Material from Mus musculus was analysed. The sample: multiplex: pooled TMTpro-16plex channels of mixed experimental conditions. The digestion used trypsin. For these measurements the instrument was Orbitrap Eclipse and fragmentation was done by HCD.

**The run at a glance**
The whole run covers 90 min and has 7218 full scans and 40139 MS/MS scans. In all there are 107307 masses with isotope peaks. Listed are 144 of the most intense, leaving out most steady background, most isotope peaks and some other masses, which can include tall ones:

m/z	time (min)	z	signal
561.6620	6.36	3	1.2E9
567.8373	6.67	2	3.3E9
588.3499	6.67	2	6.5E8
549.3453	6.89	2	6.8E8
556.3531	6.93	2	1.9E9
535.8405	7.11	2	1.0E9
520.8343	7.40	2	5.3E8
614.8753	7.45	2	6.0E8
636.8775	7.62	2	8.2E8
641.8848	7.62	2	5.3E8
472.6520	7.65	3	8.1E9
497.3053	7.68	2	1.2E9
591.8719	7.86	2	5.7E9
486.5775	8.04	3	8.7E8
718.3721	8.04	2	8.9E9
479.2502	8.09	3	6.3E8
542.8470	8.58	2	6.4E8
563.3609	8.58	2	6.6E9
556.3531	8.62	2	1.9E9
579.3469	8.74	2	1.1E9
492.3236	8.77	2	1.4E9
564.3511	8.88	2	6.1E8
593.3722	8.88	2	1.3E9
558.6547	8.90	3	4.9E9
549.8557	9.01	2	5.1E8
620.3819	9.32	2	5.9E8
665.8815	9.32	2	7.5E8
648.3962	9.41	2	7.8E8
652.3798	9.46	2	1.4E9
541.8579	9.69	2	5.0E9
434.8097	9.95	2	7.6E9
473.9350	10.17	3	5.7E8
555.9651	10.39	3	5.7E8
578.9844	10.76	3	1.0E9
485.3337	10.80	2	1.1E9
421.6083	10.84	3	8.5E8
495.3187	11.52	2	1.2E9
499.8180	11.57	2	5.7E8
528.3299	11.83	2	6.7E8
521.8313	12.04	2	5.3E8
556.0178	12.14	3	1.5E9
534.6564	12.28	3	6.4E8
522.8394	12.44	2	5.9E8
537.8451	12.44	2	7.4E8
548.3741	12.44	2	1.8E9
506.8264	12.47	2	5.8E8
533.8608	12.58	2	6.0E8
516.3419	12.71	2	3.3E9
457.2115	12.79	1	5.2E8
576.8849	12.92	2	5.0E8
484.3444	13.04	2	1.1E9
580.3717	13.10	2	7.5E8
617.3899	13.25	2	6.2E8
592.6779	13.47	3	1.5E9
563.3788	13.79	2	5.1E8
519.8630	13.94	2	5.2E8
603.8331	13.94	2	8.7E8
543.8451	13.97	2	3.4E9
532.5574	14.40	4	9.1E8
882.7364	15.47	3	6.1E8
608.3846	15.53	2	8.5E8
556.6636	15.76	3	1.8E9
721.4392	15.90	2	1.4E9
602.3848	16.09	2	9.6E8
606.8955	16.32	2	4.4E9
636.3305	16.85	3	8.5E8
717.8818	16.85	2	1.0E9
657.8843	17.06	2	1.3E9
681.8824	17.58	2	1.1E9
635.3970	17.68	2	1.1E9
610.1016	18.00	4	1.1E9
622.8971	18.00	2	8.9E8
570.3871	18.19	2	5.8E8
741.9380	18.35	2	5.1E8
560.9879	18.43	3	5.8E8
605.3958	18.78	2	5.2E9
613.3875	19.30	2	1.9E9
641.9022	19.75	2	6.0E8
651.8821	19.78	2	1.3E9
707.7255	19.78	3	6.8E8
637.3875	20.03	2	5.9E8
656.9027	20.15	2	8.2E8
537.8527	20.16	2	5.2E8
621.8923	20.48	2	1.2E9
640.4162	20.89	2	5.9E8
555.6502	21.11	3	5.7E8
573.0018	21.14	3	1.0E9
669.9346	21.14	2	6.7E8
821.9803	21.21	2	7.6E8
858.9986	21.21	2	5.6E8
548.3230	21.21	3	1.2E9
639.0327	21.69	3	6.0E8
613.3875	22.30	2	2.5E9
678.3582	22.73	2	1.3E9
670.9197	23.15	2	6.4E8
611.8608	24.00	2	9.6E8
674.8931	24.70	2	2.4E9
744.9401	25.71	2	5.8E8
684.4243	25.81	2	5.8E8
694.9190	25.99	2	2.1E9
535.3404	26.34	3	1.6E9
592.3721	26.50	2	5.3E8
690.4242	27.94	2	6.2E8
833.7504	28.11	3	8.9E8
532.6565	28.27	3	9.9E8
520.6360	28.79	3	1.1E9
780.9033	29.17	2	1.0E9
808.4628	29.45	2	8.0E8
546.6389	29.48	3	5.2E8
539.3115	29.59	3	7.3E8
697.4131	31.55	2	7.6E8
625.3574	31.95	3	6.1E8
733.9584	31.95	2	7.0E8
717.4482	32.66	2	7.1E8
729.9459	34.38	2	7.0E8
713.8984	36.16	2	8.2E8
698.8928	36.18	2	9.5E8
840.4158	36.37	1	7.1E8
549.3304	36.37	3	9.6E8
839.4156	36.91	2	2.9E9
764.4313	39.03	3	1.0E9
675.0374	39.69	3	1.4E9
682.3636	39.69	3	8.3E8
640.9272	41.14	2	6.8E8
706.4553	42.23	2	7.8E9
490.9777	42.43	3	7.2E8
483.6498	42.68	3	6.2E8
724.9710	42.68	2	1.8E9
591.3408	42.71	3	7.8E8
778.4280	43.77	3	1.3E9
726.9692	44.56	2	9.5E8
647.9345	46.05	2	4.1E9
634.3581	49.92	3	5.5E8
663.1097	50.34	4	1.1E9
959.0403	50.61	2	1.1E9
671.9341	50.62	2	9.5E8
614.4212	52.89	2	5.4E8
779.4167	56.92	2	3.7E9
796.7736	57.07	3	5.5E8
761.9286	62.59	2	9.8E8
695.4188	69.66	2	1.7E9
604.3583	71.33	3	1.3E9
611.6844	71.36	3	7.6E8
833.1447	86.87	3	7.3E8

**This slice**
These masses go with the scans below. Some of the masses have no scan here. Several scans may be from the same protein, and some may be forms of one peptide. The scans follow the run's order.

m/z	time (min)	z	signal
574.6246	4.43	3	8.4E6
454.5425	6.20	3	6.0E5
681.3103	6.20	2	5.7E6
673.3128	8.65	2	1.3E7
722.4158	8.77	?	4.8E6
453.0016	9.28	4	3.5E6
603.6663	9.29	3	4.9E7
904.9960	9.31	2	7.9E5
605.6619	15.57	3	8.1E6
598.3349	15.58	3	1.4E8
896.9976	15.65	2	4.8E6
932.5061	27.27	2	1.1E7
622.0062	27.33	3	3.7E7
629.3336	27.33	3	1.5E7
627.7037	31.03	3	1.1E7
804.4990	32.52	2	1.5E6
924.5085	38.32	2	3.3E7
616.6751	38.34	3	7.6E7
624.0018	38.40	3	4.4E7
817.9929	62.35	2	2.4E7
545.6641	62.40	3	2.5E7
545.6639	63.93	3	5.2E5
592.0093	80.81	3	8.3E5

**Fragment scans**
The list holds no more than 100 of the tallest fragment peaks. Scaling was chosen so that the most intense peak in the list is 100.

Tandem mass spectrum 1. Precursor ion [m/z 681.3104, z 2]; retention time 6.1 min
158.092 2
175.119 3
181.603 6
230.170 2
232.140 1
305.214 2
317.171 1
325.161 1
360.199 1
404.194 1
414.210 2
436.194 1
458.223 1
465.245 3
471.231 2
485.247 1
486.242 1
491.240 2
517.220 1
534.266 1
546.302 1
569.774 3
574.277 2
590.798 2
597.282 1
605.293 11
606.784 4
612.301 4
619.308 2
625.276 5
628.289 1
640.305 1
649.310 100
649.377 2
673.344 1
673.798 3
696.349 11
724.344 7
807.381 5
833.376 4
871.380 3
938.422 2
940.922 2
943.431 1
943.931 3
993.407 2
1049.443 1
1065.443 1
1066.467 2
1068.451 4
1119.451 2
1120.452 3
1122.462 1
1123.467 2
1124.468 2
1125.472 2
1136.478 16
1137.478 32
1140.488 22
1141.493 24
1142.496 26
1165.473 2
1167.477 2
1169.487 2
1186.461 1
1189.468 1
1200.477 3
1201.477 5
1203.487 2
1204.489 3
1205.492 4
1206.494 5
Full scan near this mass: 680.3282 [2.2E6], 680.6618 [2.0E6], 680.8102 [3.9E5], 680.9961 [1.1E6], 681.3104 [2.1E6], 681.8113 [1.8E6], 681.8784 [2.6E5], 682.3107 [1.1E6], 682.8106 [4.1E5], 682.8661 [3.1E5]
Labelled peaks: 175.119 = y1, 232.140 = y2, 360.199 = y3, 491.240 = y4, 465.245 = b1, 625.276 = b2, 724.344 = b3, 871.380 = b4, 158.092 = y1-NH3, 574.277 = y5-CH4SO, 673.344 = y6-CH4SO, 833.376 = y7-CH4SO, 807.381 = b4-CH4SO, 938.422 = b5-CH4SO, 1169.487 = b7-H2O, 597.282 = a2, 696.349 = a3, 649.310 = precursor-CH4SO^2, 305.214 = cleaved tag
First choice: (+304.21)-C(+57.02)C(+57.02)VM(+15.99)MQGR (90%)
From: Purine nucleoside phosphorylase (Pnp, P23492)

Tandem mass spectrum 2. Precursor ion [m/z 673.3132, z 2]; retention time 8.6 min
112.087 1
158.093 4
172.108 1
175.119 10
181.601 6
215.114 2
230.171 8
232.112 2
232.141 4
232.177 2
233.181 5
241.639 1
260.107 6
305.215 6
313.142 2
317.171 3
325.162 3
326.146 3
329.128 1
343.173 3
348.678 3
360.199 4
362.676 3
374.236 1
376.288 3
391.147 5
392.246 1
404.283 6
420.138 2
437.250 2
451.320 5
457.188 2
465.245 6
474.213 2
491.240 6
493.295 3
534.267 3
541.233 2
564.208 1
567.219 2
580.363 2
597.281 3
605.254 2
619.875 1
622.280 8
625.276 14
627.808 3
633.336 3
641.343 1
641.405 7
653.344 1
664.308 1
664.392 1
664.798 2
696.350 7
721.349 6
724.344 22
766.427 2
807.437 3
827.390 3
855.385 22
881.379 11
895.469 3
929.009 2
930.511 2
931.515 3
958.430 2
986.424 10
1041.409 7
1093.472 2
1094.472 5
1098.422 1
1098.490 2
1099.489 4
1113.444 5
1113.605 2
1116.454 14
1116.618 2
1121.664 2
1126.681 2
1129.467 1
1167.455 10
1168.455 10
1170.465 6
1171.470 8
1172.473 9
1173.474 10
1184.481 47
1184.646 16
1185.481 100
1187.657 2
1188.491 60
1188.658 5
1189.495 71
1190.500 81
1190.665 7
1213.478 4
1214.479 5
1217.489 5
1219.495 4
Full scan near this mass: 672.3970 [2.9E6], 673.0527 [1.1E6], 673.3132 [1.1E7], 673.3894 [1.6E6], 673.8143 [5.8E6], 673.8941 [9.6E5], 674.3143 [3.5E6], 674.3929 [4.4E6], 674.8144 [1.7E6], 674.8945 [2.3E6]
Against scan 1, the neutral mass is about 15.99 Da lighter. Shared peaks include that scan's b1, b2, b3, y1, y2, y3 and y4. Moved by the same mass: that scan's b4 to 855.385.
Labelled peaks: 175.119 = y1, 232.141 = y2, 360.199 = y3, 491.240 = y4, 622.280 = y5, 721.349 = y6, 881.379 = y7, 465.245 = b1, 625.276 = b2, 724.344 = b3, 855.385 = b4, 986.424 = b5, 158.093 = y1-NH3, 215.114 = y2-NH3, 343.173 = y3-NH3, 474.213 = y4-NH3, 605.254 = y5-NH3, 437.250 = a1, 597.281 = a2, 696.350 = a3, 827.390 = a4, 958.430 = a5, 664.308 = precursor-H2O^2, 664.798 = precursor-NH3^2, 112.087 = Imm-R-NH3, 305.215 = cleaved tag
First choice: (+304.21)-C(+57.02)C(+57.02)VMMQGR (99%)
From: Purine nucleoside phosphorylase (Pnp, P23492)

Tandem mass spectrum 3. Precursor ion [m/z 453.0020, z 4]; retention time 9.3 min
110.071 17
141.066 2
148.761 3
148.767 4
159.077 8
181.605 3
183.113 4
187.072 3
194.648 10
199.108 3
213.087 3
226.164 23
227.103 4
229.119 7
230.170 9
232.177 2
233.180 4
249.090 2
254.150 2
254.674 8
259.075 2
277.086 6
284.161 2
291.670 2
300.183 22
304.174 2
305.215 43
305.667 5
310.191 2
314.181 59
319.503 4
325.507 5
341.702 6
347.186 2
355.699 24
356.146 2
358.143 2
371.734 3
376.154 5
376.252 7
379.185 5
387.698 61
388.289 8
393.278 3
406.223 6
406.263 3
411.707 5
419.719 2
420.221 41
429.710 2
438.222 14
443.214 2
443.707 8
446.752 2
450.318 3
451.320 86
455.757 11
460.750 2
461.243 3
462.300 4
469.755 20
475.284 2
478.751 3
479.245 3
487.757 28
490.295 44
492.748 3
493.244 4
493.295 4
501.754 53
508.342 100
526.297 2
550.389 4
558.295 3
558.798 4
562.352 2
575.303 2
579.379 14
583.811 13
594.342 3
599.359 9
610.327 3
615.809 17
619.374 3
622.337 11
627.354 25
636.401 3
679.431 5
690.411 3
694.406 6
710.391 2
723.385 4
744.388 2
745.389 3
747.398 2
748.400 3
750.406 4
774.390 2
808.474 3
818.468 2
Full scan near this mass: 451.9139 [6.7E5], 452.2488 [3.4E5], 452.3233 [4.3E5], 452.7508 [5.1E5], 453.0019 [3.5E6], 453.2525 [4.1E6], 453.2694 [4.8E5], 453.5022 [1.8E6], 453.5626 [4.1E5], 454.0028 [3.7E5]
Labelled peaks: 451.320 = y1, 226.164 = y1^2, 508.342 = y2, 254.674 = y2^2, 579.379 = y3, 694.406 = y4, 376.252 = b1, 490.295 = b2, 627.354 = b3, 314.181 = b3^2, 774.390 = b4, 387.698 = b4^2, 501.754 = b6^2, 558.295 = b7^2, 615.809 = b8^2, 562.352 = y3-NH3, 610.327 = b3-NH3, 305.667 = b3-NH3^2, 710.391 = b4-CH4SO, 379.185 = b4-NH3^2, 443.214 = b5-H2O^2, 443.707 = b5-NH3^2, 492.748 = b6-H2O^2, 493.244 = b6-NH3^2, 462.300 = a2, 599.359 = a3, 159.077 = internal-DA-CO, 187.072 = internal-DA, 229.119 = internal-EV, 249.090 = internal-M(+15.99)E-CO, 259.075 = internal-M(+15.99)E-H2O, 277.086 = internal-M(+15.99)E, 358.143 = internal-M(+15.99)EV-H2O, 376.154 = internal-M(+15.99)EV, 110.071 = Imm-H, 305.215 = cleaved tag
First choice: (+304.21)-ANHM(+15.99)EVLDAGK(+304.21) (99%)
From: Purine nucleoside phosphorylase (Pnp, P23492)

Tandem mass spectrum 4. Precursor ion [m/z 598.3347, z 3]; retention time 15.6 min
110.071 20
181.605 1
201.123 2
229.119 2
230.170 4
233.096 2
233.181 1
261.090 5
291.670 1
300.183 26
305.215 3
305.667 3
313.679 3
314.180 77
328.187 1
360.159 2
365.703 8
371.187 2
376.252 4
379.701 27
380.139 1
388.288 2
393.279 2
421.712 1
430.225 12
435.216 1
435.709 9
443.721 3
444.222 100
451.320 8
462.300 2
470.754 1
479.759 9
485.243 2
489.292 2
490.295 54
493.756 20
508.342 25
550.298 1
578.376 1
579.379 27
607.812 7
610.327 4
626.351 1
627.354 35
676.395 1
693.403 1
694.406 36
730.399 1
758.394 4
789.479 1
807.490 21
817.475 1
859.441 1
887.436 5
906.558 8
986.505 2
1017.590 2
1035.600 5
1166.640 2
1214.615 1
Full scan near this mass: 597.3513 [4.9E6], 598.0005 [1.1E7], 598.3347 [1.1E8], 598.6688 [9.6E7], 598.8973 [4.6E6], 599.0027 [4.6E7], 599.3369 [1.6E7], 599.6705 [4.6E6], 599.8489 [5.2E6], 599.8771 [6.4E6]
Relative to scan 3, the neutral mass is about 16.00 Da lighter. Recurring here: scan 3's b1, b2, b3, b3^2, y1, y2, y3 and y4. Moved by the same mass, divided by the ion's charge: scan 3's b4 to 758.394, b4^2 to 379.701, b6^2 to 493.756, b7^2 to 550.298, b8^2 to 607.812.
Labelled peaks: 451.320 = y1, 508.342 = y2, 579.379 = y3, 694.406 = y4, 807.490 = y5, 906.558 = y6, 1035.600 = y7, 1166.640 = y8, 376.252 = b1, 490.295 = b2, 627.354 = b3, 314.180 = b3^2, 758.394 = b4, 379.701 = b4^2, 887.436 = b5, 444.222 = b5^2, 986.505 = b6, 493.756 = b6^2, 550.298 = b7^2, 1214.615 = b8, 607.812 = b8^2, 676.395 = y4-H2O, 789.479 = y5-H2O, 1017.590 = y7-H2O, 610.327 = b3-NH3, 305.667 = b3-NH3^2, 371.187 = b4-NH3^2, 435.216 = b5-H2O^2, 435.709 = b5-NH3^2, 485.243 = b6-NH3^2, 462.300 = a2, 730.399 = a4, 859.441 = a5, 201.123 = internal-EV-CO, 229.119 = internal-EV, 233.096 = internal-ME-CO, 261.090 = internal-ME, 328.187 = internal-VLD, 360.159 = internal-MEV, 110.071 = Imm-H, 305.215 = cleaved tag
First choice: (+304.21)-ANHMEVLDAGK(+304.21) (99%)
From: Purine nucleoside phosphorylase (Pnp, P23492)

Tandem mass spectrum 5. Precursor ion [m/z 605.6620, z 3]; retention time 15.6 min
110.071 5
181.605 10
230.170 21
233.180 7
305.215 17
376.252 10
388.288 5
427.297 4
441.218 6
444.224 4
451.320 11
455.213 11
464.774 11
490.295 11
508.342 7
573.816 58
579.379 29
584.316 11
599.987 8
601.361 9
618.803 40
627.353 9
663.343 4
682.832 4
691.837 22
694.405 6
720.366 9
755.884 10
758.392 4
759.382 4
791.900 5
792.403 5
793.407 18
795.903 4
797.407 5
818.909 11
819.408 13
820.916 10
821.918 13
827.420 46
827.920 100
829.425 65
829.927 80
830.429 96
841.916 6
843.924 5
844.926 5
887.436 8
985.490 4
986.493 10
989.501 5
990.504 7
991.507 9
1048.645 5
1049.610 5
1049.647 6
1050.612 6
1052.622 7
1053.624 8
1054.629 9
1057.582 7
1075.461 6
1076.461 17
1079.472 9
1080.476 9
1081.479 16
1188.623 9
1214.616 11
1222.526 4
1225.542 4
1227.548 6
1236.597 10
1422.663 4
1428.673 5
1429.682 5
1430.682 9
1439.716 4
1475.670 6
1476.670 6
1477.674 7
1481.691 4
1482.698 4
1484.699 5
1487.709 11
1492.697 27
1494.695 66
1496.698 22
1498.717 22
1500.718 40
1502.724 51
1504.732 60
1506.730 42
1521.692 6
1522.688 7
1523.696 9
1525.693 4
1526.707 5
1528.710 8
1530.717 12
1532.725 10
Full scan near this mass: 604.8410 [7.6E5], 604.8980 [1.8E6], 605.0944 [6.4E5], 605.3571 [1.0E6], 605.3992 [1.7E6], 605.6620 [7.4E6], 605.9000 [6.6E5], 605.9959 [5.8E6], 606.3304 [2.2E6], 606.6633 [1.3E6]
Labelled peaks: 451.320 = y1, 508.342 = y2, 579.379 = y3, 464.774 = y6^2, 1057.582 = y7, 1188.623 = y8, 663.343 = y9^2, 1439.716 = y10, 720.366 = y10^2, 376.252 = b1, 490.295 = b2, 627.353 = b3, 758.392 = b4, 887.436 = b5, 444.224 = b5^2, 1236.597 = b8, 618.803 = b8^2, 682.832 = b10^2, 599.987 = precursor-NH3^3, 110.071 = Imm-H, 305.215 = cleaved tag
First choice: (+304.21)-ANHMEVLDAGK(+304.21) plus a sodium ion in place of a proton (+21.982 Da), site not determined (40%); anything else (60%)
From: Purine nucleoside phosphorylase (Pnp, P23492), if the peptide is right

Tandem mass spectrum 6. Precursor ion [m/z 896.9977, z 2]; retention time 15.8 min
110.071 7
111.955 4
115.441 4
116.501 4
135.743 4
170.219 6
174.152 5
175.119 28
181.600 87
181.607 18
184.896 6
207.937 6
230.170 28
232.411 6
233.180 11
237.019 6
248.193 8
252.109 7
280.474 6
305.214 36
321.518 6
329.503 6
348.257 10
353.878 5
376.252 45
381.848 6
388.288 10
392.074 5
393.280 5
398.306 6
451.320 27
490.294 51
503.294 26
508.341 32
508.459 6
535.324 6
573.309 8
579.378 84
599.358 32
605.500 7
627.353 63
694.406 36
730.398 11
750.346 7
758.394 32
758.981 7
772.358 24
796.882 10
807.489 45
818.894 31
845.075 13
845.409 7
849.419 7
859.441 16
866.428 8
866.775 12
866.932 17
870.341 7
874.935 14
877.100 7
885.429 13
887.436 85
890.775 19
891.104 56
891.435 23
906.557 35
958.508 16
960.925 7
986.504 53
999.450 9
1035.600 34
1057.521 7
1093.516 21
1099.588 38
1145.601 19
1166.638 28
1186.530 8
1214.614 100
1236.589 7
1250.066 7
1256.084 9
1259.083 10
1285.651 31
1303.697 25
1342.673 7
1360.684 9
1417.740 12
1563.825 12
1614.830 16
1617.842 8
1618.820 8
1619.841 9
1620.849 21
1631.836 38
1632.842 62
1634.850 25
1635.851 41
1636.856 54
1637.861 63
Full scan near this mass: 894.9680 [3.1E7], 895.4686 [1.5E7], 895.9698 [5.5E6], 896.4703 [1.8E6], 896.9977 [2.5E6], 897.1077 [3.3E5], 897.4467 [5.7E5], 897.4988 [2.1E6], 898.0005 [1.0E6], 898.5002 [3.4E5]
The same neutral mass as scan 4, in a different charge state and at about the same time. The peaks in common include that scan's y1, y2, y3, y4, y5, y6, y7 and y8.
Labelled peaks: 451.320 = y1, 508.341 = y2, 579.378 = y3, 694.406 = y4, 807.489 = y5, 906.557 = y6, 1035.600 = y7, 1166.638 = y8, 1303.697 = y9, 1417.740 = y10, 376.252 = b1, 490.294 = b2, 627.353 = b3, 758.394 = b4, 887.436 = b5, 986.504 = b6, 1099.588 = b7, 1214.614 = b8, 1285.651 = b9, 1342.673 = b10, 348.257 = a1, 599.358 = a3, 730.398 = a4, 859.441 = a5, 958.508 = a6, 252.109 = internal-NH, 110.071 = Imm-H, 305.214 = cleaved tag
First choice: (+304.21)-ANHMEVLDAGK(+304.21) (99%)
From: Purine nucleoside phosphorylase (Pnp, P23492)

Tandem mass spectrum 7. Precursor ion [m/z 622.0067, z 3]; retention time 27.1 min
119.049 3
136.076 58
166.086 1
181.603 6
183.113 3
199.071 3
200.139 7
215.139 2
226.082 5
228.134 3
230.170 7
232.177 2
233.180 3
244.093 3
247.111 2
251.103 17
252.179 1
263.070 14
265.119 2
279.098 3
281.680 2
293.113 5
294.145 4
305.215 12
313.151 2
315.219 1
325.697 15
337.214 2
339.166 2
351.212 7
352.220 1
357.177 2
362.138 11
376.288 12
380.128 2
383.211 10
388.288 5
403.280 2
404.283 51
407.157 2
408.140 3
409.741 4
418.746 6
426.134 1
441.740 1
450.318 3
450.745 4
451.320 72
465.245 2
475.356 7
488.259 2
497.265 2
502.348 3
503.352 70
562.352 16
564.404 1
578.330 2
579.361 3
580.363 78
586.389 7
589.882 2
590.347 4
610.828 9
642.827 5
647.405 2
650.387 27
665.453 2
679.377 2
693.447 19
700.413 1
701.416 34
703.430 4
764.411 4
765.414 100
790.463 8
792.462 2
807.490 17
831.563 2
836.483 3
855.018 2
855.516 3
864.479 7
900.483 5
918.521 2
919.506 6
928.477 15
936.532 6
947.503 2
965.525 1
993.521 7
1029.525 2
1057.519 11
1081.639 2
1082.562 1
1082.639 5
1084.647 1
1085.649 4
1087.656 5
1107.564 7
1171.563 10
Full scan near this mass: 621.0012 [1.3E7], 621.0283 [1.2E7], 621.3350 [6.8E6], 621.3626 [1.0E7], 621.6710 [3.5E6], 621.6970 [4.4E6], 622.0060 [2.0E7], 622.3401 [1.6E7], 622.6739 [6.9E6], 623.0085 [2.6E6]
Labelled peaks: 451.320 = y1, 580.363 = y2, 693.447 = y3, 807.490 = y4, 936.532 = y5, 404.283 = b1, 503.352 = b2, 650.387 = b3, 765.414 = b4, 928.477 = b5, 1057.519 = b6, 1171.563 = b7, 562.352 = y2-H2O, 281.680 = y2-H2O^2, 790.463 = y4-NH3, 918.521 = y5-H2O, 919.506 = y5-NH3, 1082.562 = y6-NH3, 586.389 = b3-CH4SO, 701.416 = b4-CH4SO, 864.479 = b5-CH4SO, 993.521 = b6-CH4SO, 1107.564 = b7-CH4SO, 376.288 = a1, 475.356 = a2, 900.483 = a5, 1029.525 = a6, 200.139 = internal-NL-CO, 226.082 = internal-EN-H2O, 228.134 = internal-NL, 244.093 = internal-EN, 247.111 = internal-VM(+15.99), 251.103 = internal-DY-CO, 263.070 = internal-M(+15.99)D, 265.119 = internal-YE-CO, 279.098 = internal-DY, 293.113 = internal-YE, 339.166 = internal-ENL-H2O, 357.177 = internal-ENL, 362.138 = internal-VM(+15.99)D, 407.157 = internal-YEN, 408.140 = internal-DYE, 426.134 = internal-M(+15.99)DY, 136.076 = Imm-Y, 305.215 = cleaved tag
First choice: (+304.21)-VVM(+15.99)DYENLEK(+304.21) (99%)
From: Purine nucleoside phosphorylase (Pnp, P23492)

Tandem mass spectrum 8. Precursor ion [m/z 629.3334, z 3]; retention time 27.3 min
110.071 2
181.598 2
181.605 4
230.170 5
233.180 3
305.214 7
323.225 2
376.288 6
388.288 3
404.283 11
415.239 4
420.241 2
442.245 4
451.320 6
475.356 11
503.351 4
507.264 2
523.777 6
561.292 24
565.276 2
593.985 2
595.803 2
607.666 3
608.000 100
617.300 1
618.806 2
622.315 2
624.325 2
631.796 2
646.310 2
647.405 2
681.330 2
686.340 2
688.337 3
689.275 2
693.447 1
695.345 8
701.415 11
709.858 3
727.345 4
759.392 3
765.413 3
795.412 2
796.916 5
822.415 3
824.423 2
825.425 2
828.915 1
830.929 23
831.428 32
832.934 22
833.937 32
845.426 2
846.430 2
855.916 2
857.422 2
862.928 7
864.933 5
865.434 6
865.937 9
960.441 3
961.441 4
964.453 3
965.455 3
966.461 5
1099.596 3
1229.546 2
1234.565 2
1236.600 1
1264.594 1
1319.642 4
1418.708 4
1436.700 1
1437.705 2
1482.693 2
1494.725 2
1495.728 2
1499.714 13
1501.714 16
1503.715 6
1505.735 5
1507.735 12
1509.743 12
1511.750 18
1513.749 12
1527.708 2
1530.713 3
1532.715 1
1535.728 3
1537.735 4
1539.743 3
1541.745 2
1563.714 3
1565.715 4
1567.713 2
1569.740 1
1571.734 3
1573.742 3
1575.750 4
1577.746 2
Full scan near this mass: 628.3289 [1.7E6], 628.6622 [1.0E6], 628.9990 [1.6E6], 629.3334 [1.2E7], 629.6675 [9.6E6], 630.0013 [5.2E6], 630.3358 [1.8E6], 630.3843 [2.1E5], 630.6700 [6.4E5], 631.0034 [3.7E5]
Labelled peaks: 451.320 = y1, 693.447 = y3, 561.292 = y6^2, 1236.600 = y7, 618.806 = y7^2, 404.283 = b1, 503.351 = b2, 765.413 = b4, 1319.642 = y8-CH4SO, 1418.708 = y9-CH4SO, 701.415 = b4-CH4SO, 376.288 = a1, 475.356 = a2, 608.000 = precursor-CH4SO^3, 305.214 = cleaved tag
First choice: (+304.21)-VVM(+15.99)DYENLEK(+304.21) with a sodium ion in place of a proton (+21.982 Da) (unlocalised) (35%); anything else (65%)
From: Purine nucleoside phosphorylase (Pnp, P23492), if the peptide is right

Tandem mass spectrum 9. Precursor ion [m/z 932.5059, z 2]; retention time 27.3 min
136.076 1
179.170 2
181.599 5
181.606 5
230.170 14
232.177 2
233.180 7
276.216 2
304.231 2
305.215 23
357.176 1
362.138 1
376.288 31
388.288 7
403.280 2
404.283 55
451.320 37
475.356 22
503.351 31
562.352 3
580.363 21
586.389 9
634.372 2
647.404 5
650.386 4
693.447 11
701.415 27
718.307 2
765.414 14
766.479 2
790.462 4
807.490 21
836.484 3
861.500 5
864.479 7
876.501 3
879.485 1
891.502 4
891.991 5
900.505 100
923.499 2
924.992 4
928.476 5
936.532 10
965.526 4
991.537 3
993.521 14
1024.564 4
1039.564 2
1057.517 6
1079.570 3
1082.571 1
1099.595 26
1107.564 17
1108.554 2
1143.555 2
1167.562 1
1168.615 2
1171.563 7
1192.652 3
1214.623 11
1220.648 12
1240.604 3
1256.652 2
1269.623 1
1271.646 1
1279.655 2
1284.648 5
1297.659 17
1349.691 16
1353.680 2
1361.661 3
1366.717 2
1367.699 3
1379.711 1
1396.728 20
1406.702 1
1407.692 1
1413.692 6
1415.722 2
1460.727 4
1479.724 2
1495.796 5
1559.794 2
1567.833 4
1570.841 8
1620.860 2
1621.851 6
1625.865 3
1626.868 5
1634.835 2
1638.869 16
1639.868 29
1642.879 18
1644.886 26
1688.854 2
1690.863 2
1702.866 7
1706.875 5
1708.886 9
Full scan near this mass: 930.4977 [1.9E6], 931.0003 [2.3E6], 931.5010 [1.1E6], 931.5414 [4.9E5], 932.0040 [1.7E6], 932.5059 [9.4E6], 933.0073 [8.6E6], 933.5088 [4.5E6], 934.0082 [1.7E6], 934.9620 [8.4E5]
Same neutral mass as scan 7, in a different charge state and at about the same time. Recurring here: that scan's b5, b6, b7, y1, y2, y3, y4 and y5.
Labelled peaks: 451.320 = y1, 580.363 = y2, 693.447 = y3, 807.490 = y4, 936.532 = y5, 1099.595 = y6, 1214.623 = y7, 1361.661 = y8, 1460.727 = y9, 404.283 = b1, 503.351 = b2, 650.386 = b3, 765.414 = b4, 928.476 = b5, 1057.517 = b6, 1171.563 = b7, 1284.648 = b8, 1413.692 = b9, 562.352 = y2-H2O, 790.462 = y4-NH3, 1082.571 = y6-NH3, 1297.659 = y8-CH4SO, 1396.728 = y9-CH4SO, 586.389 = b3-CH4SO, 701.415 = b4-CH4SO, 864.479 = b5-CH4SO, 993.521 = b6-CH4SO, 1107.564 = b7-CH4SO, 1220.648 = b8-CH4SO, 1349.691 = b9-CH4SO, 376.288 = a1, 475.356 = a2, 1256.652 = a8, 900.505 = precursor-CH4SO^2, 923.499 = precursor-H2O^2, 357.176 = internal-ENL, 362.138 = internal-VM(+15.99)D, 136.076 = Imm-Y, 305.215 = cleaved tag
First choice: (+304.21)-VVM(+15.99)DYENLEK(+304.21) (99%)
From: Purine nucleoside phosphorylase (Pnp, P23492)

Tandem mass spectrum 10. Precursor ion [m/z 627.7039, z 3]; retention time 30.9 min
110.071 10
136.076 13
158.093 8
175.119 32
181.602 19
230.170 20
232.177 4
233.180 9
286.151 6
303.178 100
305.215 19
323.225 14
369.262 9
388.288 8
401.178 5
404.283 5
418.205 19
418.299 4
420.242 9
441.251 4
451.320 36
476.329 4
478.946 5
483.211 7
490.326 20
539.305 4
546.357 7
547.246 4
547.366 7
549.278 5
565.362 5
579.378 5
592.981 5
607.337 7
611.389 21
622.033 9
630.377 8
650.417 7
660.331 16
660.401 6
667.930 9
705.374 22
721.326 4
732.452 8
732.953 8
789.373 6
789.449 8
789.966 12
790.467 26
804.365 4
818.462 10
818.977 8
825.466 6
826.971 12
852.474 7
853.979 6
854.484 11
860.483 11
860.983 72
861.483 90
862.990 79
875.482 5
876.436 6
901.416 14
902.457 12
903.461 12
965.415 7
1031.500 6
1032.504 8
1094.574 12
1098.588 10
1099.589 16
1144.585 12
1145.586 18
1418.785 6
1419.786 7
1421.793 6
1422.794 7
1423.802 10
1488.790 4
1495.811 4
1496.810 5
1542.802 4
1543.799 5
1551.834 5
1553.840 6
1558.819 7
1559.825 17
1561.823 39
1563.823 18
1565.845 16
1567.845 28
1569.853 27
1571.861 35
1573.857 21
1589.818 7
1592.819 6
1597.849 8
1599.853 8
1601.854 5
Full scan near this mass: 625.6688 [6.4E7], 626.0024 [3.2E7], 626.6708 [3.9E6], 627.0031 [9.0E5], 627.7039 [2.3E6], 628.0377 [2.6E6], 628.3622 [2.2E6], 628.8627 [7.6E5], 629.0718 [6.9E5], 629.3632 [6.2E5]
Labelled peaks: 175.119 = y1, 303.178 = y3, 418.205 = y4, 547.246 = y5, 660.331 = y6, 789.373 = y7, 902.457 = y8, 1031.500 = y9, 1144.585 = y10, 369.262 = b1^2, 490.326 = b3^2, 611.389 = b5^2, 667.930 = b6^2, 732.452 = b7^2, 789.966 = b8^2, 158.093 = y1-NH3, 286.151 = y3-NH3, 401.178 = y4-NH3, 622.033 = precursor-NH3^3, 305.215 = cleaved tag, 732.953 = b7^2 M+1, 903.461 = y8 M+1
First choice: (+304.21)-K(+304.21)LELELEDGAR (99%)
From: ATP synthase subunit C lysine N-methyltransferase (Atpsckmt, Q9D1Z3)

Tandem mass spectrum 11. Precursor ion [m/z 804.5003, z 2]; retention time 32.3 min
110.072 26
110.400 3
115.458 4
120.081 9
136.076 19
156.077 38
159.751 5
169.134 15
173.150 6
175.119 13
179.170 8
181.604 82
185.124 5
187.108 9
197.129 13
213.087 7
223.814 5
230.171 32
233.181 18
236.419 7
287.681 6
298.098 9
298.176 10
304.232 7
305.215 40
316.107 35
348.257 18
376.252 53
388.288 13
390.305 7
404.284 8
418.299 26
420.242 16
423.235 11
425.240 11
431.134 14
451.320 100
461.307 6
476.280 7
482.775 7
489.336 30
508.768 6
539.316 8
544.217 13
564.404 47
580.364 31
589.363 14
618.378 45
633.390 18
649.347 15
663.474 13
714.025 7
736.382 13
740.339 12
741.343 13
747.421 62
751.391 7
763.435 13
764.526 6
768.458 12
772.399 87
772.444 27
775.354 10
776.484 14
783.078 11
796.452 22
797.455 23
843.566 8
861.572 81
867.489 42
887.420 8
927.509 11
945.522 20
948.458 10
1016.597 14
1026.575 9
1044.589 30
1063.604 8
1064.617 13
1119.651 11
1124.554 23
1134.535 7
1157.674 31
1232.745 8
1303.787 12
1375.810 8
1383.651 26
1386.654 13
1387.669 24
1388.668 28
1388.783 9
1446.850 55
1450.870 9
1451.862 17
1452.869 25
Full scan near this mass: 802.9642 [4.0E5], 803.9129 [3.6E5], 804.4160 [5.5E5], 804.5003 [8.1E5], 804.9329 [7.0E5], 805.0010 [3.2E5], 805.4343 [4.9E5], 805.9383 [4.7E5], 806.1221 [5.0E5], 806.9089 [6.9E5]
Labelled peaks: 451.320 = y1, 564.404 = y2, 663.474 = y3, 764.526 = y4, 861.572 = y5, 1119.651 = y7, 1232.745 = y8, 376.252 = b1, 489.336 = b2, 618.378 = b3, 747.421 = b4, 945.522 = b6, 1044.589 = b7, 1157.674 = b8, 843.566 = y5-H2O, 927.509 = b6-H2O, 1026.575 = b7-H2O, 348.257 = a1, 1016.597 = a7, 298.176 = internal-PTV, 305.215 = cleaved tag
First choice: (+304.21)-ALEEPTVIK(+304.21) (99%)
From: Sorting nexin-5 (Snx5, Q9D8U8)

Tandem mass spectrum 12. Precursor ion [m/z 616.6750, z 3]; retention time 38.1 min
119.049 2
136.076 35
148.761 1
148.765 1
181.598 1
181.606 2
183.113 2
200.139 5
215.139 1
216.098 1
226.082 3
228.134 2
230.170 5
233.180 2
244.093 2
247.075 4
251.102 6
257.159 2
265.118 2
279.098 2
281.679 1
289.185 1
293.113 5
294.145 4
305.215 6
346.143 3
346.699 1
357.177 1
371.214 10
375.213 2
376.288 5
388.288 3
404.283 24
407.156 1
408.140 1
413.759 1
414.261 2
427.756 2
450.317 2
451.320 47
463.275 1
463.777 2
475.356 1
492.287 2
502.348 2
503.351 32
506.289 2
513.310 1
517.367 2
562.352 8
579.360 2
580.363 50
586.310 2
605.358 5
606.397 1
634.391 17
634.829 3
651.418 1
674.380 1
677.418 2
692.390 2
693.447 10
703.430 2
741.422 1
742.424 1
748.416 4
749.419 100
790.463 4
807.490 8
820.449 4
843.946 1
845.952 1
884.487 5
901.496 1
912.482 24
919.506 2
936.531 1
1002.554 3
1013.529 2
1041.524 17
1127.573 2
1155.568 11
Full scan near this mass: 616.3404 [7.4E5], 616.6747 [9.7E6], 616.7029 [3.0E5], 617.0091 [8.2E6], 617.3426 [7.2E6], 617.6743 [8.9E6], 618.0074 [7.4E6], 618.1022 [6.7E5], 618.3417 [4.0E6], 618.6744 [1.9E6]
Compared with scan 9, the neutral mass is about 15.99 Da lighter. The peaks in common include that scan's b1, b2, y1, y2, y3, y4 and y5. Moved by the same mass: that scan's b3 to 634.391, b4 to 749.419, b5 to 912.482, b6 to 1041.524, b7 to 1155.568.
Labelled peaks: 451.320 = y1, 580.363 = y2, 693.447 = y3, 807.490 = y4, 936.531 = y5, 404.283 = b1, 503.351 = b2, 634.391 = b3, 749.419 = b4, 912.482 = b5, 1041.524 = b6, 1155.568 = b7, 562.352 = y2-H2O, 281.679 = y2-H2O^2, 790.463 = y4-NH3, 919.506 = y5-NH3, 376.288 = a1, 475.356 = a2, 606.397 = a3, 884.487 = a5, 1013.529 = a6, 1127.573 = a7, 200.139 = internal-NL-CO, 216.098 = internal-EN-CO, 226.082 = internal-EN-H2O, 228.134 = internal-NL, 244.093 = internal-EN, 247.075 = internal-MD, 251.102 = internal-DY-CO, 265.118 = internal-YE-CO, 279.098 = internal-DY, 293.113 = internal-YE, 346.143 = internal-VMD, 357.177 = internal-ENL, 407.156 = internal-YEN, 408.140 = internal-DYE, 136.076 = Imm-Y, 305.215 = cleaved tag
First choice: (+304.21)-VVMDYENLEK(+304.21) (99%)
From: Purine nucleoside phosphorylase (Pnp, P23492)

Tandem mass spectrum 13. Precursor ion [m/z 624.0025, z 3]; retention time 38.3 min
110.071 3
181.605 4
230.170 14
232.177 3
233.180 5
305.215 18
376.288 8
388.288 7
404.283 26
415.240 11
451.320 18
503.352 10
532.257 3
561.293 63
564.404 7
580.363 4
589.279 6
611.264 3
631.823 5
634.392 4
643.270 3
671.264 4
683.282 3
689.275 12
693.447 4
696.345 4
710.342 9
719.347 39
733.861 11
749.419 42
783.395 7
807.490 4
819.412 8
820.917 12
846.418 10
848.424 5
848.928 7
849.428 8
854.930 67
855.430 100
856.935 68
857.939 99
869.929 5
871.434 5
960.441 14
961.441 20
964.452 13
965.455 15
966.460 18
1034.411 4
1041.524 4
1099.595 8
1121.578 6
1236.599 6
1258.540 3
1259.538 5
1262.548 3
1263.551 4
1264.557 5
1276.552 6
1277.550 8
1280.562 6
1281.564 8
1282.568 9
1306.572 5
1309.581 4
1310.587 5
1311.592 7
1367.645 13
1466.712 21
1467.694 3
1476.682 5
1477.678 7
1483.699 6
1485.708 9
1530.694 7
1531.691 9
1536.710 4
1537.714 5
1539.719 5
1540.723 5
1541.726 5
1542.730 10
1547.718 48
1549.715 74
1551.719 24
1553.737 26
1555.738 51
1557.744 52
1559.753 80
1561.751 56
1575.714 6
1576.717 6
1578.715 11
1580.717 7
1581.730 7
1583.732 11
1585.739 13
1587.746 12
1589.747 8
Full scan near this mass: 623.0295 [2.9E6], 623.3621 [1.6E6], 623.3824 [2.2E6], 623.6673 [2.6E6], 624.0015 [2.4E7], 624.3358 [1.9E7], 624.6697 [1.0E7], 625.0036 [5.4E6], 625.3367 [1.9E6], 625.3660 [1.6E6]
Against scan 12, the neutral mass is about 21.98 Da heavier. Recurring here: that scan's b1, b2, b3, b4, y1, y2, y3 and y4.
Labelled peaks: 451.320 = y1, 580.363 = y2, 693.447 = y3, 807.490 = y4, 1121.578 = y6, 561.293 = y6^2, 1236.599 = y7, 1367.645 = y8, 1466.712 = y9, 733.861 = y9^2, 404.283 = b1, 503.352 = b2, 634.392 = b3, 749.419 = b4, 376.288 = a1, 305.215 = cleaved tag
First choice: (+304.21)-VVMDYENLEK(+304.21), carrying a sodium ion in place of a proton (+21.982 Da) at an undetermined site (90%)
From: Purine nucleoside phosphorylase (Pnp, P23492)

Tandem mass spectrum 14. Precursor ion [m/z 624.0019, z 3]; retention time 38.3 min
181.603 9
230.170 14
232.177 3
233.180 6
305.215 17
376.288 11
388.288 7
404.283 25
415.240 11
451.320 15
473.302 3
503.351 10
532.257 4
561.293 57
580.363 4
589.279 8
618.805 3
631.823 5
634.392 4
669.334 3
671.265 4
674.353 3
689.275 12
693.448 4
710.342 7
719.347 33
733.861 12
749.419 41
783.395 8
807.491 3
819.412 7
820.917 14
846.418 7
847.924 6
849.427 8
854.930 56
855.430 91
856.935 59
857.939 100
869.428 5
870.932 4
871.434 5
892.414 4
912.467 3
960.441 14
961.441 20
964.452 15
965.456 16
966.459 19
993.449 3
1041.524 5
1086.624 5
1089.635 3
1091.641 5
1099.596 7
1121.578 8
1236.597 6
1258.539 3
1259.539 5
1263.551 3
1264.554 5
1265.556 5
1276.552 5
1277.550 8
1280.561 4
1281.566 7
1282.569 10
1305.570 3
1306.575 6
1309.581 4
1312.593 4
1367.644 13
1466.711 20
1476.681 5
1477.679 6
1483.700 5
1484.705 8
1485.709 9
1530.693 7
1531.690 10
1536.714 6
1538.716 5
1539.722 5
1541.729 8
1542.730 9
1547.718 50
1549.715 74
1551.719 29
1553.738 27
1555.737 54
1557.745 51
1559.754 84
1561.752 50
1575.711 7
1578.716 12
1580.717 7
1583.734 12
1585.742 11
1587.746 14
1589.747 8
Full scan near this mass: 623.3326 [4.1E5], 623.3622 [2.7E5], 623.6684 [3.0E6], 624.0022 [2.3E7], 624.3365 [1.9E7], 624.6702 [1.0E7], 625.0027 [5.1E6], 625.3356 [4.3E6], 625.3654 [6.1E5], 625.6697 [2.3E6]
The same precursor as scan 13 and at about the same time. Recurring here: scan 13's y3, y4, y6, y6^2, y7, y8, y9 and y9^2.
Labelled peaks: 451.320 = y1, 580.363 = y2, 693.448 = y3, 807.491 = y4, 1121.578 = y6, 561.293 = y6^2, 1236.597 = y7, 618.805 = y7^2, 1367.644 = y8, 1466.711 = y9, 733.861 = y9^2, 404.283 = b1, 503.351 = b2, 634.392 = b3, 749.419 = b4, 376.288 = a1, 305.215 = cleaved tag
First choice: (+304.21)-VVMDYENLEK(+304.21) and a sodium ion in place of a proton (+21.982 Da), position not fixed by the fragments (90%)
From: Purine nucleoside phosphorylase (Pnp, P23492)

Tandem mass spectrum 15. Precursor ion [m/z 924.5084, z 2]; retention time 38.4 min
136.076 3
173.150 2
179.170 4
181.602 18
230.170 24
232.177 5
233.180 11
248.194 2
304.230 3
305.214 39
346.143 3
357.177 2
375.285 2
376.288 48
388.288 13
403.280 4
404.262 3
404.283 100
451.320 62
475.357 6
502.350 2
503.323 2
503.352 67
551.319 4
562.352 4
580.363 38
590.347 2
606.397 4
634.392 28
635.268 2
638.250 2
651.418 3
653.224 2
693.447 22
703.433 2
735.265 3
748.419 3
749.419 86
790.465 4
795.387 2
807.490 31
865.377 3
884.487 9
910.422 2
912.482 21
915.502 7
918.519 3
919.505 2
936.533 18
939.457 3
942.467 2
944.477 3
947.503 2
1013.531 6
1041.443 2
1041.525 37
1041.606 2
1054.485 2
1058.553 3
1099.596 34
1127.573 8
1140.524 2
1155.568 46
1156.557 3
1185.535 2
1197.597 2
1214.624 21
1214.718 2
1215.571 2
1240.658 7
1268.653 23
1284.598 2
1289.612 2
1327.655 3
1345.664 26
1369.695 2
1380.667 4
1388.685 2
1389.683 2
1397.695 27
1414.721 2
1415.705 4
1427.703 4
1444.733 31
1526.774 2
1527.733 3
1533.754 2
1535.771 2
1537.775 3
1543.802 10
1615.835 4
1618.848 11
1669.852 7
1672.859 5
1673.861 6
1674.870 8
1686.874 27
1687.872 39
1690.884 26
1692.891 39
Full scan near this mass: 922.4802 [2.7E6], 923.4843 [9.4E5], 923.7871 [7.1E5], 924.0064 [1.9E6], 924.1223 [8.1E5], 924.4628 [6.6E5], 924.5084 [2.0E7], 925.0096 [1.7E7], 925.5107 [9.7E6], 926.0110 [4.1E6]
Same neutral mass as scan 12, at another charge and at about the same time. Shared peaks include that scan's b5, b6, b7, y1, y2, y3, y4 and y5.
Labelled peaks: 451.320 = y1, 580.363 = y2, 693.447 = y3, 807.490 = y4, 936.533 = y5, 1099.596 = y6, 1214.624 = y7, 1345.664 = y8, 1444.733 = y9, 404.283 = b1, 503.352 = b2, 634.392 = b3, 749.419 = b4, 912.482 = b5, 1041.525 = b6, 1155.568 = b7, 1268.653 = b8, 1397.695 = b9, 562.352 = y2-H2O, 790.465 = y4-NH3, 918.519 = y5-H2O, 919.505 = y5-NH3, 1197.597 = y7-NH3, 1327.655 = y8-H2O, 1427.703 = y9-NH3, 1380.667 = b9-NH3, 376.288 = a1, 475.357 = a2, 606.397 = a3, 884.487 = a5, 1013.531 = a6, 1127.573 = a7, 1240.658 = a8, 1369.695 = a9, 915.502 = precursor-H2O^2, 346.143 = internal-VMD, 357.177 = internal-ENL, 136.076 = Imm-Y, 305.214 = cleaved tag
First choice: (+304.21)-VVMDYENLEK(+304.21) (99%)
From: Purine nucleoside phosphorylase (Pnp, P23492)

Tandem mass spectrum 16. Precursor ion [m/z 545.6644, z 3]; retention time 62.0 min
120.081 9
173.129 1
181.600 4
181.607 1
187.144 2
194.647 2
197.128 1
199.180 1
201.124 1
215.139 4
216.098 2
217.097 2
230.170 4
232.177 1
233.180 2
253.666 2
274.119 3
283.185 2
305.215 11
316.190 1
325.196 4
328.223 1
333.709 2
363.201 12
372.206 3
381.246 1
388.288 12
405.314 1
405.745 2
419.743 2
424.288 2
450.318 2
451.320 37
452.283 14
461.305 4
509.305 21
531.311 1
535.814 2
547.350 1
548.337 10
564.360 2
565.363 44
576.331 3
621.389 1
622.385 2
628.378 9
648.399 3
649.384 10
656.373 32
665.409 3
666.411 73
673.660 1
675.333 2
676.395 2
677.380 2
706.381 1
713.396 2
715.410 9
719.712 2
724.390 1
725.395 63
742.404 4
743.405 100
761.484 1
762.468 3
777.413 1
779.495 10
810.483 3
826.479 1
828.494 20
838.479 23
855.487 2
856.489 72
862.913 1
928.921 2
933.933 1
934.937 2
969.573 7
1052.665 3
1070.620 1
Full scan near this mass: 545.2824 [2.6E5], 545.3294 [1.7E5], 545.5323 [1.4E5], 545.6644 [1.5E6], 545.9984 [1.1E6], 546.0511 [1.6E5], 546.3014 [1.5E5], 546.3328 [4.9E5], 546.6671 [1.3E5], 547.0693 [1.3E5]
Labelled peaks: 451.320 = y1, 565.363 = y2, 283.185 = y2^2, 666.411 = y3, 333.709 = y3^2, 779.495 = y4, 452.283 = b1, 509.305 = b2, 656.373 = b3, 743.405 = b4, 856.489 = b5, 969.573 = b6, 1070.620 = b7, 547.350 = y2-H2O, 548.337 = y2-NH3, 648.399 = y3-H2O, 649.384 = y3-NH3, 325.196 = y3-NH3^2, 761.484 = y4-H2O, 762.468 = y4-NH3, 381.246 = y4-H2O^2, 725.395 = b4-H2O, 838.479 = b5-H2O, 424.288 = a1, 628.378 = a3, 715.410 = a4, 828.494 = a5, 173.129 = internal-SL-CO, 187.144 = internal-IT-CO, 197.128 = internal-IT-H2O, 201.124 = internal-SL, 215.139 = internal-IT, 216.098 = internal-TN, 328.223 = internal-LIT, 120.081 = Imm-F, 305.215 = cleaved tag
First choice: (+304.21)-FGFSLITNK(+304.21) (99%)
From: Purine nucleoside phosphorylase (Pnp, P23492)

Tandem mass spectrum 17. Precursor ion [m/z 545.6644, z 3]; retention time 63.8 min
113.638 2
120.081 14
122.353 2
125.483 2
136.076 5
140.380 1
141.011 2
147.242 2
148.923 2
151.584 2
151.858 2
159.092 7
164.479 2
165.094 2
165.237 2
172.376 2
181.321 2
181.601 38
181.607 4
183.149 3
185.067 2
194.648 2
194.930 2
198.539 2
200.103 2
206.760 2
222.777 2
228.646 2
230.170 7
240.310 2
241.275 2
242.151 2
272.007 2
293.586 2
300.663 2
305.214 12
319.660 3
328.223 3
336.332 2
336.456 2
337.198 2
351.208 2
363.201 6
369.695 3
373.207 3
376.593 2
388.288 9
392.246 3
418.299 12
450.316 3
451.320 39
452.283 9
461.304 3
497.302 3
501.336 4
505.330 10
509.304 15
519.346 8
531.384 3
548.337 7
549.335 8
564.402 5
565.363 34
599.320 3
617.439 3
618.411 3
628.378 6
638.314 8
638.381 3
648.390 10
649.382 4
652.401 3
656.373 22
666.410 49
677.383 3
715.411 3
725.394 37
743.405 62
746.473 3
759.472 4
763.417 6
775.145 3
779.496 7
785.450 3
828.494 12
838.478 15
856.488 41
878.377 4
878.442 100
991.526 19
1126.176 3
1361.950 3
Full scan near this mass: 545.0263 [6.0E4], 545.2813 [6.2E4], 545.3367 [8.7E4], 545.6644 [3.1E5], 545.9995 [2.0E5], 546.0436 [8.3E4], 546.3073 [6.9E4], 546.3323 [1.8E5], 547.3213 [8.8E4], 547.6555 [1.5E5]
Same precursor as scan 16, but 2 min later. The peaks in common include that scan's b2, b3, b4, b5, y1, y2, y3 and y4.
Labelled peaks: 451.320 = y1, 565.363 = y2, 666.410 = y3, 779.496 = y4, 452.283 = b1, 509.304 = b2, 656.373 = b3, 743.405 = b4, 856.488 = b5, 548.337 = y2-NH3, 649.382 = y3-NH3, 725.394 = b4-H2O, 838.478 = b5-H2O, 628.378 = a3, 715.411 = a4, 828.494 = a5, 328.223 = internal-LIT, 120.081 = Imm-F, 305.214 = cleaved tag
First choice: (+304.21)-FGFSLITNK(+304.21) (99%)
From: Purine nucleoside phosphorylase (Pnp, P23492)

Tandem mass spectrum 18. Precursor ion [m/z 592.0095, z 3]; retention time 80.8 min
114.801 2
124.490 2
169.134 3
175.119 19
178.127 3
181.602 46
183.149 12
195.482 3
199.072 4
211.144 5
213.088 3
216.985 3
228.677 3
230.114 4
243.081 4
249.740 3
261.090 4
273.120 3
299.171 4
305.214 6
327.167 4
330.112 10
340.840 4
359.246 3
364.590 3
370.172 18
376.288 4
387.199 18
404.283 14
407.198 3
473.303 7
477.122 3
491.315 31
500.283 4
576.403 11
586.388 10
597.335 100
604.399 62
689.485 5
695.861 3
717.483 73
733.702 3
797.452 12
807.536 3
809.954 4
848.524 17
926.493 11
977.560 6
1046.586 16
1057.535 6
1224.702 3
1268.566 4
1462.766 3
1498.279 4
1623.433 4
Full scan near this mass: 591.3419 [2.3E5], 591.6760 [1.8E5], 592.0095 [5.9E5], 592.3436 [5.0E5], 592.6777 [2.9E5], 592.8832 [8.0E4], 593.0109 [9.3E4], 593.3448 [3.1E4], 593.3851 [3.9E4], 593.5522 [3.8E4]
Labelled peaks: 175.119 = y1, 387.199 = y3, 500.283 = y4, 597.335 = y5, 299.171 = y5^2, 797.452 = y7, 926.493 = y8, 1057.535 = y9, 404.283 = b1, 491.315 = b2, 604.399 = b3, 717.483 = b4, 848.524 = b5, 977.560 = b6, 273.120 = y2-NH3, 370.172 = y3-NH3, 473.303 = b2-H2O, 586.388 = b3-H2O, 1046.586 = b7-H2O, 376.288 = a1, 576.403 = a3, 689.485 = a4, 183.149 = internal-IP-CO, 211.144 = internal-IP, 213.088 = internal-PD, 243.081 = internal-ME-H2O, 261.090 = internal-ME, 305.214 = cleaved tag
First choice: (+304.21)-VSILMESIPLPDR (99%)
From: Purine nucleoside phosphorylase (Pnp, P23492)

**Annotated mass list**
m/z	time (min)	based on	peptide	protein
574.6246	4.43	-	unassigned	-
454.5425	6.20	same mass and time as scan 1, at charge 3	(+304.21)-C(+57.02)C(+57.02)VM(+15.99)MQGR	Pnp
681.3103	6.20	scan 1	(+304.21)-C(+57.02)C(+57.02)VM(+15.99)MQGR	Pnp
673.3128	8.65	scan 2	(+304.21)-C(+57.02)C(+57.02)VMMQGR	Pnp
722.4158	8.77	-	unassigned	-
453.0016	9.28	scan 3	(+304.21)-ANHM(+15.99)EVLDAGK(+304.21)	Pnp
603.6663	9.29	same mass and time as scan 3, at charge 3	(+304.21)-ANHM(+15.99)EVLDAGK(+304.21)	Pnp
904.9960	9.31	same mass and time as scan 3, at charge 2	(+304.21)-ANHM(+15.99)EVLDAGK(+304.21)	Pnp
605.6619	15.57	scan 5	(+304.21)-ANHMEVLDAGK(+304.21), carrying a sodium ion in place of a proton (+21.982 Da) at an undetermined site (only a guess)	Pnp, if the peptide is right
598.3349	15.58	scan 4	(+304.21)-ANHMEVLDAGK(+304.21)	Pnp
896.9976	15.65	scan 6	(+304.21)-ANHMEVLDAGK(+304.21)	Pnp
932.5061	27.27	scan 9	(+304.21)-VVM(+15.99)DYENLEK(+304.21)	Pnp
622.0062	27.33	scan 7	(+304.21)-VVM(+15.99)DYENLEK(+304.21)	Pnp
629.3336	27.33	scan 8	(+304.21)-VVM(+15.99)DYENLEK(+304.21) + a sodium ion in place of a proton (+21.982 Da) (site open) (only a guess)	Pnp, if the peptide is right
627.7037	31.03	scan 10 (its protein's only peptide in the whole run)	(+304.21)-K(+304.21)LELELEDGAR	Atpsckmt (rests on one peptide)
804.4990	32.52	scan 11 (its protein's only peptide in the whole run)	(+304.21)-ALEEPTVIK(+304.21)	Snx5 (rests on one peptide)
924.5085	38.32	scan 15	(+304.21)-VVMDYENLEK(+304.21)	Pnp
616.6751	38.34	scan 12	(+304.21)-VVMDYENLEK(+304.21)	Pnp
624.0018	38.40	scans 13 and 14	(+304.21)-VVMDYENLEK(+304.21) + a sodium ion in place of a proton (+21.982 Da) (site open)	Pnp
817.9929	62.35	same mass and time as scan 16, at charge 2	(+304.21)-FGFSLITNK(+304.21)	Pnp
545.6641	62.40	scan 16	(+304.21)-FGFSLITNK(+304.21)	Pnp
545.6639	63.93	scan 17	(+304.21)-FGFSLITNK(+304.21)	Pnp
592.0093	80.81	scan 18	(+304.21)-VSILMESIPLPDR	Pnp

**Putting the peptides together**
- Scans 1, 2, 3, 4, 6, 7, 9, 12, 13, 14, 15, 16, 17 and 18: 5 peptides of Purine nucleoside phosphorylase (Pnp, P23492). These scans cover residues 77-84, 236-265 and 275-287 of its 289 residues. Scans 5 and 8 may belong here too.